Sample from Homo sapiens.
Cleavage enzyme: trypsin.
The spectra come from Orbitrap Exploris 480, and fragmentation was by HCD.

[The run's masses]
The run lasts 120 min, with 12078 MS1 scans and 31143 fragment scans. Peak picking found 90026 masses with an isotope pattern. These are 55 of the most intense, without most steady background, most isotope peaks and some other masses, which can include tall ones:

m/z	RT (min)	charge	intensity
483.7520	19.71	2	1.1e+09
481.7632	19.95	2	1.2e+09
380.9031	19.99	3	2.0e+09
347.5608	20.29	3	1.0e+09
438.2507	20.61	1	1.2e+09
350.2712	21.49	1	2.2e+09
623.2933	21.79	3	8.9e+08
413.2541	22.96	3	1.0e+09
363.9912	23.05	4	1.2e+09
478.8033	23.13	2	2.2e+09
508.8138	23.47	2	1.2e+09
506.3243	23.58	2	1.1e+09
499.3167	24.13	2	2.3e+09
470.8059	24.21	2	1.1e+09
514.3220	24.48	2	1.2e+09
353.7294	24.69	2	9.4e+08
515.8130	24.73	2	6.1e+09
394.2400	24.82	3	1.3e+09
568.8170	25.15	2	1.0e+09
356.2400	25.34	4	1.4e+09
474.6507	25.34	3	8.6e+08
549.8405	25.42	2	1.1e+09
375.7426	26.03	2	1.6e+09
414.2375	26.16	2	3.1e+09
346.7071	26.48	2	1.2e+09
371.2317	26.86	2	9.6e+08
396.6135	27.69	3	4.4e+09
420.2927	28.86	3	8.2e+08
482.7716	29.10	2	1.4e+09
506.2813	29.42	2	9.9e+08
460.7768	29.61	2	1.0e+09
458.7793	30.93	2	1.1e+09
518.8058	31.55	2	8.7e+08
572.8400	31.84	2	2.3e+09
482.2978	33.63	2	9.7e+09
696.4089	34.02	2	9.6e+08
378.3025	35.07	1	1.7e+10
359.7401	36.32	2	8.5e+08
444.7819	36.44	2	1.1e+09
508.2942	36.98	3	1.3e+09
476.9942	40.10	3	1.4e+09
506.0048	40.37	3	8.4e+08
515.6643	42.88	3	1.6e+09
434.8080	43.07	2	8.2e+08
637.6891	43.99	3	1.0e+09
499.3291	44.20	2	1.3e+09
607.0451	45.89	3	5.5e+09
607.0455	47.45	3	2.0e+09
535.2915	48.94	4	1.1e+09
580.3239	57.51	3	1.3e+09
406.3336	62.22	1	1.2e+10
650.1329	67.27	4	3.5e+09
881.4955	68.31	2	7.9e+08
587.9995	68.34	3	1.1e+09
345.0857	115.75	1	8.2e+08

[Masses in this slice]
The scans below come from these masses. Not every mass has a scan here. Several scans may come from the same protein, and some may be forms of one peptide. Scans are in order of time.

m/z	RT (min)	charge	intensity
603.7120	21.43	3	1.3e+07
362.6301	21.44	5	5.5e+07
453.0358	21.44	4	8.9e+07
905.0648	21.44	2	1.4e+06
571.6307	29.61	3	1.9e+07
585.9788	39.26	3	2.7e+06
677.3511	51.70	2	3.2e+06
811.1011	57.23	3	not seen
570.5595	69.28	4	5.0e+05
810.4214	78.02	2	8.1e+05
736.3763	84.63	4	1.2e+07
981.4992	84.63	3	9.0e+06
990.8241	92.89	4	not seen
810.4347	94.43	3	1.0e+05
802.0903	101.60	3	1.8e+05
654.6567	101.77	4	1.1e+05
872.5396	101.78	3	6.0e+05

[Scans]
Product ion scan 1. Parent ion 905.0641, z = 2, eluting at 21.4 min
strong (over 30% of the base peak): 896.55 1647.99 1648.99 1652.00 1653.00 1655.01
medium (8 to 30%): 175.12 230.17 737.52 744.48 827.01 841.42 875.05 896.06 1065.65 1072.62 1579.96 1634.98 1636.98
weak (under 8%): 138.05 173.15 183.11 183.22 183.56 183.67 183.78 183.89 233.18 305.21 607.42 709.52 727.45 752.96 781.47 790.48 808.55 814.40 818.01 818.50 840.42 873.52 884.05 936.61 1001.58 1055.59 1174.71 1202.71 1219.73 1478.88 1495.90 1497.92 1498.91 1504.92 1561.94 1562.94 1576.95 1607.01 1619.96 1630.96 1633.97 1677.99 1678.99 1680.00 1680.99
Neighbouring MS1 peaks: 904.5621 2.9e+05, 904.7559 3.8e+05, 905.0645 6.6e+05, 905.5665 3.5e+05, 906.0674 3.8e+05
Annotation: 175.12 y1, 607.42 y2, 744.48 y3, 873.52 y4, 1001.58 y5, 1072.62 y6, 737.52 b1, 808.55 b2, 936.61 b3, 1065.65 b4, 1202.71 b5, 818.01 b6²⁺, 727.45 y3-NH3, 1055.59 y6-NH3, 709.52 a1, 1174.71 a5, 896.06 prec-H2O²⁺, 896.55 prec-NH3²⁺, 305.21 cleaved tag
Best hit: [TMTpro]-K[TMTpro]AQEHK[TMTpro]R
ID confidence: almost certain, 99%
Runners-up: none found
Protein: Transgelin (TAGLN, Q01995)

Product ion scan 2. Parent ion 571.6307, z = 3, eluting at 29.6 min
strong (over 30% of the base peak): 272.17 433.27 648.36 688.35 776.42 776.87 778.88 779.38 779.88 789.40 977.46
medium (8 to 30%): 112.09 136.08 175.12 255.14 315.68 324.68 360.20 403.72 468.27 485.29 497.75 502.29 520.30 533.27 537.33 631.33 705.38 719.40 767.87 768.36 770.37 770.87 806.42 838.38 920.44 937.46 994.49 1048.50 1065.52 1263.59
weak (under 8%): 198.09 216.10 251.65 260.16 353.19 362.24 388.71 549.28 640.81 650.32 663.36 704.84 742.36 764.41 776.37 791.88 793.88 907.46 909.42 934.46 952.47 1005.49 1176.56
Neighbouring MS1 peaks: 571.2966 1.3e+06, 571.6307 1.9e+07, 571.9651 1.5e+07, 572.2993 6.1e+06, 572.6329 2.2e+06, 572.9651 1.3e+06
Annotation: 175.12 y1, 272.17 y2, 485.29 y4, 324.68 y5²⁺, 705.38 y6, 353.19 y6²⁺, 806.42 y7, 403.72 y7²⁺, 937.46 y8, 994.49 y9, 497.75 y9²⁺, 533.27 y10²⁺, 640.81 y12²⁺, 362.24 b1, 433.27 b2, 520.30 b3, 648.36 b4, 719.40 b5, 776.42 b6, 907.46 b7, 1065.52 b9, 255.14 y2-NH3, 468.27 y4-NH3, 688.35 y6-NH3, 789.40 y7-NH3, 920.44 y8-NH3, 977.46 y9-NH3, 1176.56 y11-NH3, 1263.59 y12-NH3, 502.29 b3-H2O, 631.33 b4-NH3, 1048.50 b9-NH3, 198.09 internal SQ-H2O, 216.10 internal SQ, 112.09 immonium R-NH3, 136.08 immonium Y
Best hit: [TMTpro]-GASQAGMTGYGRPR
ID confidence: almost certain, 99%
Runners-up: none found
Protein: Transgelin (TAGLN, Q01995)

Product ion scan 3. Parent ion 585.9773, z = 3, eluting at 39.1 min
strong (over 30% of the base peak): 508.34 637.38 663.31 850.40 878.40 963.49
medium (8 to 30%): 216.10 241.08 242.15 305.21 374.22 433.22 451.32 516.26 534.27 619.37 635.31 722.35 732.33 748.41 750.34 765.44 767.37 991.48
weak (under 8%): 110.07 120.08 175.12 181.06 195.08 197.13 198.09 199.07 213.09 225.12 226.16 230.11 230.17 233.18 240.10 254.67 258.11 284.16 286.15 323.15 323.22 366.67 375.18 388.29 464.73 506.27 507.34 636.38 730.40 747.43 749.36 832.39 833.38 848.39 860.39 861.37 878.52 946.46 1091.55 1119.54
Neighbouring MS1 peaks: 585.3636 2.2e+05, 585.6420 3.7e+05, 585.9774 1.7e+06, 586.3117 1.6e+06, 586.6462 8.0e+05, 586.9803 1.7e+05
Annotation: 451.32 y1, 226.16 y1²⁺, 508.34 y2, 254.67 y2²⁺, 637.38 y3, 765.44 y4, 878.52 y5, 286.15 b2, 433.22 b3, 534.27 b4, 663.31 b5, 750.34 b6, 878.40 b7, 991.48 b8, 1119.54 b9, 619.37 y3-H2O, 747.43 y4-H2O, 748.41 y4-NH3, 374.22 y4-H2O²⁺, 516.26 b4-H2O, 323.15 b5-H2O²⁺, 732.33 b6-H2O, 366.67 b6-H2O²⁺, 860.39 b7-H2O, 861.37 b7-NH3, 506.27 a4, 635.31 a5, 722.35 a6, 850.40 a7, 963.49 a8, 1091.55 a9, 198.09 internal SQ-H2O, 216.10 internal SQ, 230.11 internal QE-CO, 240.10 internal QE-H2O, 242.15 internal QL, 258.11 internal QE, 120.08 immonium F, 305.21 cleaved tag
Best hit: REFTESQLQEGK[TMTpro]
ID confidence: almost certain, 99%
Runners-up: none found
Protein: Transgelin (TAGLN, Q01995)

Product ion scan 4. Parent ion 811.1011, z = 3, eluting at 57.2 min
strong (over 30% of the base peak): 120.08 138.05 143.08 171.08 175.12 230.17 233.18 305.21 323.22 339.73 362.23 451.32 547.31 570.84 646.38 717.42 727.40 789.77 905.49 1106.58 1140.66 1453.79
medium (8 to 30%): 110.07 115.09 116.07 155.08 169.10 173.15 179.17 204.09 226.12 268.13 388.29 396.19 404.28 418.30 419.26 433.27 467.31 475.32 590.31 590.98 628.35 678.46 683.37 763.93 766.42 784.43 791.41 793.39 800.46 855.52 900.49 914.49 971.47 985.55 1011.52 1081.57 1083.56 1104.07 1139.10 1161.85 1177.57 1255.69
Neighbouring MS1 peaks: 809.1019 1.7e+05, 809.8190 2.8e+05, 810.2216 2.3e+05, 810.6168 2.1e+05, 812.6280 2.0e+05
Annotation: 175.12 y1, 678.46 y3, 339.73 y3²⁺, 1140.66 y7, 570.84 y7²⁺, 1255.69 y8, 628.35 y8²⁺, 1453.79 y10, 727.40 y10²⁺, 784.43 y11²⁺, 419.26 b1, 547.31 b2, 646.38 b3, 717.42 b4, 800.46 b5-CH4SO, 914.49 b6-CH4SO, 789.77 prec-CH4SO³⁺, 120.08 immonium F, 305.21 cleaved tag
Best hit: [TMTpro]-NQVAM[Oxidation]NPTN[Deamidated]TVFDAK[TMTpro]R
ID confidence: almost certain, 99%
Runners-up: none found
Protein: Heat shock cognate 71 kDa protein (HSPA8, P11142)

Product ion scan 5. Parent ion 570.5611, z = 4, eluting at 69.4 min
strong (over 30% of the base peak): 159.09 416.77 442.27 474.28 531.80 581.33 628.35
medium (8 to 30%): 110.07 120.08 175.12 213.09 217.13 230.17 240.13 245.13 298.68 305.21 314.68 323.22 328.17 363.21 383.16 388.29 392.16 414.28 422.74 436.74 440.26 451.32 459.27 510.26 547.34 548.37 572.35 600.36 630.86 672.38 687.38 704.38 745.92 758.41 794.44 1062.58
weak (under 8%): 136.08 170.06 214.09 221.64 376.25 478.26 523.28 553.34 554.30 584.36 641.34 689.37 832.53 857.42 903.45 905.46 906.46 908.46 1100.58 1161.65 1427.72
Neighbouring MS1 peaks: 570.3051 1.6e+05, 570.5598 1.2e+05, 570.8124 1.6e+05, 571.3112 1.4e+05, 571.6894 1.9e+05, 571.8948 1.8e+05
Annotation: 451.32 y1, 548.37 y2, 832.53 y5, 416.77 y5²⁺, 474.28 y6²⁺, 1062.58 y7, 531.80 y7²⁺, 1161.65 y8, 581.33 y8²⁺, 630.86 y9²⁺, 704.38 y10²⁺, 442.27 b1, 221.64 b1²⁺, 628.35 b2, 314.68 b2²⁺, 363.21 b3²⁺, 436.74 b4²⁺, 510.26 b5²⁺, 523.28 y7-NH3²⁺, 672.38 y10-CH4SO²⁺, 857.42 b12-H2O²⁺, 414.28 a1, 600.36 a2, 217.13 internal PF-CO, 245.13 internal PF, 392.16 internal PFM[Oxidation], 110.07 immonium H, 120.08 immonium F, 159.09 immonium W, 305.21 cleaved tag
Best hit: [TMTpro]-HWPFM[Oxidation]VVN[Deamidated]DAGRPK[TMTpro]
ID confidence: almost certain, 99%
Runners-up: none found
Protein: Heat shock cognate 71 kDa protein (HSPA8, P11142)

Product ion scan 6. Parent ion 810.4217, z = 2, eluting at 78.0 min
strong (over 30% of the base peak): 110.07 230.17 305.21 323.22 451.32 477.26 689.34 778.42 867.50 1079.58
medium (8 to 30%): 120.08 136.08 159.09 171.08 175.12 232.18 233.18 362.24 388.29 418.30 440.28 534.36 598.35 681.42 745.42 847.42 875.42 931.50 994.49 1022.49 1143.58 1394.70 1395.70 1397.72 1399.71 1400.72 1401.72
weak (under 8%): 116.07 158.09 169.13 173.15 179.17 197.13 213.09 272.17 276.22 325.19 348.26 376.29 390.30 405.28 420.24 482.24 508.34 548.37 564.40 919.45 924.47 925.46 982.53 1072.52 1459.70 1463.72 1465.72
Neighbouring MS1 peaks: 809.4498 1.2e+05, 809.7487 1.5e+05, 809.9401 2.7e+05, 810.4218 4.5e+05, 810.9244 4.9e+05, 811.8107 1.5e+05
Annotation: 451.32 y1, 598.35 y2, 745.42 y3, 931.50 y4, 1143.58 y6, 362.24 b1, 477.26 b2, 689.34 b4, 875.42 b5, 1022.49 b6, 534.36 y2-CH4SO, 681.42 y3-CH4SO, 867.50 y4-CH4SO, 982.53 y5-CH4SO, 1079.58 y6-CH4SO, 847.42 a5, 994.49 a6, 778.42 prec-CH4SO²⁺, 120.08 immonium F, 159.09 immonium W, 305.21 cleaved tag
Best hit: [TMTpro]-GDPN[Deamidated]WFM[Oxidation]K[TMTpro]
ID confidence: almost certain, 98%
Runners-up: none found
Protein: Transgelin (TAGLN, Q01995)

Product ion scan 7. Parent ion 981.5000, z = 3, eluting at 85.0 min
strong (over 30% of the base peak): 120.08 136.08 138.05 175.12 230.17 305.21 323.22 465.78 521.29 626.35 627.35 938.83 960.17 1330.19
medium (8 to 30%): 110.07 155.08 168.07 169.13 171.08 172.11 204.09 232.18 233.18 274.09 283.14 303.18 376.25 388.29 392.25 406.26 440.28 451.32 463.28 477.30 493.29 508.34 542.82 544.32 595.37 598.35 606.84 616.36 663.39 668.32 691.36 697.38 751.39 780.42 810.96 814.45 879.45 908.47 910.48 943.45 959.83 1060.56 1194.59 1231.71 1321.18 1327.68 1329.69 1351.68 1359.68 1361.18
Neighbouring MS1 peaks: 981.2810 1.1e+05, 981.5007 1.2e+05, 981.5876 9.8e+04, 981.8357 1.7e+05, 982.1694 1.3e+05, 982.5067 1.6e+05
Annotation: 175.12 y1, 303.18 y2, 544.32 y5, 691.36 y6, 406.26 b1, 521.29 b2, 668.32 b3, 943.45 b5, 627.35 y6-CH4SO, 1231.71 y9-CH4SO, 751.39 b4-CH4SO, 879.45 b5-CH4SO, 1194.59 b8-CH4SO, 493.29 a2, 960.17 prec-CH4SO³⁺, 120.08 immonium F, 305.21 cleaved tag
Best hit: [TMTpro]-TDM[Oxidation]FQTVDLFEGK[TMTpro]DM[Oxidation]AAVQR
ID confidence: highly likely, 90%
Runners-up: none found
Protein: Transgelin (TAGLN, Q01995)

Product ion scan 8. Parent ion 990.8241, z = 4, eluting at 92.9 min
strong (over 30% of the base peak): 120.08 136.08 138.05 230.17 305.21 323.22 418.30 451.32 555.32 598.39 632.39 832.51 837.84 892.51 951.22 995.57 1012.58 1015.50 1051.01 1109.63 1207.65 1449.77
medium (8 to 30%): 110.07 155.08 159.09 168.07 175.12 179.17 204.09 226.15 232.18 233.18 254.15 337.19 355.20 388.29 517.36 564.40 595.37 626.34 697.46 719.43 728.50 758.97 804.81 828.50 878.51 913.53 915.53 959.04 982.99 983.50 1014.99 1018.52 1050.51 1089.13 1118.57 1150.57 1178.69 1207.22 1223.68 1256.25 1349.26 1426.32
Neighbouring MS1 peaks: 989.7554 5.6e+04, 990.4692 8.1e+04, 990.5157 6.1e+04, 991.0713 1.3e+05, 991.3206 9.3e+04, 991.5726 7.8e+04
Annotation: 451.32 y1, 598.39 y2, 697.46 y3, 828.50 y4, 915.53 y5, 1012.58 y6, 1109.63 y7, 555.32 y7²⁺, 1223.68 y8, 1449.77 y10, 1089.13 y14²⁺, 418.30 b1, 517.36 b2, 632.39 b3, 719.43 b4, 832.51 b5, 995.57 b6, 1207.65 b8, 892.51 b11²⁺, 804.81 b14³⁺, 1256.25 b15²⁺, 837.84 b15³⁺, 1426.32 b18²⁺, 951.22 b18³⁺, 728.50 internal PVK[TMTpro]V, 120.08 immonium F, 136.08 immonium Y, 305.21 cleaved tag
Best hit: [TMTpro]-LVN[Deamidated]SLYPDGSK[TMTpro]PVK[TMTpro]VPENPPSMVFK[TMTpro]
ID confidence: almost certain, 99%
Runners-up: none found
Protein: Transgelin (TAGLN, Q01995)

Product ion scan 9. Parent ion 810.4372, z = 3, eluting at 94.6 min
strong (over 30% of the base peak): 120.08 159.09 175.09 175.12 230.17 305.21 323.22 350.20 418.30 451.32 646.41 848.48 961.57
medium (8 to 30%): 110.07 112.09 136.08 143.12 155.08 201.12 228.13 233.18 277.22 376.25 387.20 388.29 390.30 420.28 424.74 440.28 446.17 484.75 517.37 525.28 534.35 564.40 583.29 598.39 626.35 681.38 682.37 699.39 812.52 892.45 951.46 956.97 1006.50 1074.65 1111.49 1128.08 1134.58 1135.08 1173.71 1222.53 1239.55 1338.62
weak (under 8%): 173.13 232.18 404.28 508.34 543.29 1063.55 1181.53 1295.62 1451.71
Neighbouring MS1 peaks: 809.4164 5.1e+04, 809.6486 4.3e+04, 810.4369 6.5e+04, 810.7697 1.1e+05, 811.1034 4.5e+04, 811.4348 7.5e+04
Annotation: 175.12 y1, 387.20 y3, 699.39 y6, 350.20 y6²⁺, 484.75 y9²⁺, 892.45 y15²⁺, 956.97 y16²⁺, 1006.50 y17²⁺, 418.30 b1, 517.37 b2, 646.41 b3, 848.48 b4, 961.57 b5, 1074.65 b6, 1173.71 b7, 1128.08 b17²⁺, 583.29 y5-NH3, 681.38 y6-H2O, 682.37 y6-NH3, 951.46 y9-NH3, 1111.49 y10-NH3, 1239.55 y11-NH3, 1338.62 y12-NH3, 1451.71 y13-NH3, 390.30 a1, 155.08 internal GP, 228.13 internal VQ, 525.28 internal PDVGR, 112.09 immonium R-NH3, 159.09 immonium W, 305.21 cleaved tag
Best hit: [TMTpro]-LVEW[Oxidation]IIVQC[Carbamidomethyl]GPDVGRPDR
ID confidence: highly likely, 90%
Runners-up: none found
Protein: Transgelin (TAGLN, Q01995)

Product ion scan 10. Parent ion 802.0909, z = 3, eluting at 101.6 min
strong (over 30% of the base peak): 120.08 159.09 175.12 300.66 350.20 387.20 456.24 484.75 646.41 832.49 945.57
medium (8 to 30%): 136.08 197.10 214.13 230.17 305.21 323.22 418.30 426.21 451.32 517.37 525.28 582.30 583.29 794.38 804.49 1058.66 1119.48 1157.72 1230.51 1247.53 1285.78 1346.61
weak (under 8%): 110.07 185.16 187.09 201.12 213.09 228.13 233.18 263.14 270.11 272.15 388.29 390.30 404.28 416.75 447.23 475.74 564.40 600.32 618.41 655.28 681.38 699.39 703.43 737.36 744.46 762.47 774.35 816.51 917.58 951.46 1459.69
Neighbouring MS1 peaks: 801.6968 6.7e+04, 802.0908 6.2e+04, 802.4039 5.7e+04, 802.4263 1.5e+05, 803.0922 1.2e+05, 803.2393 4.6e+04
Relative to scan 9, the neutral mass is about 25.04 Da lighter. Shared peaks include scan 9's b1, b2, b3, y1, y3, y6, y6²⁺ and y9²⁺.
Annotation: 175.12 y1, 387.20 y3, 272.15 y4²⁺, 600.32 y5, 300.66 y5²⁺, 699.39 y6, 350.20 y6²⁺, 456.24 y8²⁺, 484.75 y9²⁺, 1119.48 y10, 1247.53 y11, 1346.61 y12, 1459.69 y13, 418.30 b1, 517.37 b2, 646.41 b3, 832.49 b4, 945.57 b5, 1058.66 b6, 1157.72 b7, 1285.78 b8, 583.29 y5-NH3, 681.38 y6-H2O, 447.23 y8-H2O²⁺, 951.46 y9-NH3, 475.74 y9-H2O²⁺, 1230.51 y11-NH3, 390.30 a1, 618.41 a3, 804.49 a4, 917.58 a5, 213.09 internal PD, 214.13 internal GR, 228.13 internal VQ, 270.11 internal GPD, 426.21 internal GRPD, 525.28 internal PDVGR, 159.09 immonium W, 305.21 cleaved tag
Best hit: [TMTpro]-LVEWIIVQC[Trioxidation]GPDVGRPDR
ID confidence: highly likely, 90%
Runners-up: none found
Protein: Transgelin (TAGLN, Q01995)

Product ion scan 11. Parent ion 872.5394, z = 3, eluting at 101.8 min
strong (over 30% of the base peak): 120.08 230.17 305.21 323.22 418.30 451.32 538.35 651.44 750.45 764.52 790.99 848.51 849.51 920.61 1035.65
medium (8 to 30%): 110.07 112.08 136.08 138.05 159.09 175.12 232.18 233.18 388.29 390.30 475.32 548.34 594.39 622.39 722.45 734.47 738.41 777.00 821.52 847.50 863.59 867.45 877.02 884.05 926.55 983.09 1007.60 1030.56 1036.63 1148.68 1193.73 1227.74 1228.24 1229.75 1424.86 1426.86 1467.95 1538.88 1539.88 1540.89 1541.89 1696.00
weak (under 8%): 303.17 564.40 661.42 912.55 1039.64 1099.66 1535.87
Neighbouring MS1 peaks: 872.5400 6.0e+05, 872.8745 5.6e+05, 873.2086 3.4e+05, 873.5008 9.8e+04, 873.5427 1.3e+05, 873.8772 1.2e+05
Annotation: 451.32 y1, 538.35 y2, 651.44 y3, 764.52 y4, 863.59 y5, 920.61 y6, 1467.95 y8, 734.47 y8²⁺, 884.05 y10²⁺, 1099.66 y14²⁺, 418.30 b1, 475.32 b2, 622.39 b3, 750.45 b4, 849.51 b5, 1148.68 b7, 790.99 b8²⁺, 1696.00 b9, 848.51 b9²⁺, 877.02 b10²⁺, 926.55 b11²⁺, 983.09 b12²⁺, 1039.64 b13²⁺, 390.30 a1, 594.39 a3, 722.45 a4, 821.52 a5, 548.34 internal K[TMTpro]N[Deamidated], 661.42 internal LK[TMTpro]N[Deamidated], 847.50 internal WLK[TMTpro]N[Deamidated], 120.08 immonium F, 159.09 immonium W, 305.21 cleaved tag
Best hit: [TMTpro]-LGFQVWLK[TMTpro]N[Deamidated]GVILSK[TMTpro]
ID confidence: almost certain, 99%
Runners-up: none found
Protein: Transgelin (TAGLN, Q01995)

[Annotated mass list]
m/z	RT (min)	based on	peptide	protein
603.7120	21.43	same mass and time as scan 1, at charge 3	[TMTpro]-K[TMTpro]AQEHK[TMTpro]R	TAGLN
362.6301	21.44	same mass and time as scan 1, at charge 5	[TMTpro]-K[TMTpro]AQEHK[TMTpro]R	TAGLN
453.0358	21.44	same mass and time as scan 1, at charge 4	[TMTpro]-K[TMTpro]AQEHK[TMTpro]R	TAGLN
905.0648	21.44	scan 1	[TMTpro]-K[TMTpro]AQEHK[TMTpro]R	TAGLN
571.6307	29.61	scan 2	[TMTpro]-GASQAGMTGYGRPR	TAGLN
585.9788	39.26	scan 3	REFTESQLQEGK[TMTpro]	TAGLN
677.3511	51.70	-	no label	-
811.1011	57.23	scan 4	[TMTpro]-NQVAM[Oxidation]NPTN[Deamidated]TVFDAK[TMTpro]R	HSPA8
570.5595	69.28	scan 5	[TMTpro]-HWPFM[Oxidation]VVN[Deamidated]DAGRPK[TMTpro]	HSPA8
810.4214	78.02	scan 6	[TMTpro]-GDPN[Deamidated]WFM[Oxidation]K[TMTpro]	TAGLN
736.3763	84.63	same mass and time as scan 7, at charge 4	[TMTpro]-TDM[Oxidation]FQTVDLFEGK[TMTpro]DM[Oxidation]AAVQR	TAGLN
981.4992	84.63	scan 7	[TMTpro]-TDM[Oxidation]FQTVDLFEGK[TMTpro]DM[Oxidation]AAVQR	TAGLN
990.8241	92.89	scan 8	[TMTpro]-LVN[Deamidated]SLYPDGSK[TMTpro]PVK[TMTpro]VPENPPSMVFK[TMTpro]	TAGLN
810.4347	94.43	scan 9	[TMTpro]-LVEW[Oxidation]IIVQC[Carbamidomethyl]GPDVGRPDR	TAGLN
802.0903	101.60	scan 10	[TMTpro]-LVEWIIVQC[Trioxidation]GPDVGRPDR	TAGLN
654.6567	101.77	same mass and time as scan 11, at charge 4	[TMTpro]-LGFQVWLK[TMTpro]N[Deamidated]GVILSK[TMTpro]	TAGLN
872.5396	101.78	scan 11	[TMTpro]-LGFQVWLK[TMTpro]N[Deamidated]GVILSK[TMTpro]	TAGLN

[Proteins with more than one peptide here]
- Scans 1, 2, 3, 6, 7, 8, 9, 10 and 11: 8 peptides of Transgelin (TAGLN, Q01995). These scans cover residues 30-47, 50-89, 109-128, 147-172 and 184-197 of its 201 residues.
- Scans 4 and 5: 2 peptides of Heat shock cognate 71 kDa protein (HSPA8, P11142). These scans cover residues 57-72 and 89-102 of its 646 residues.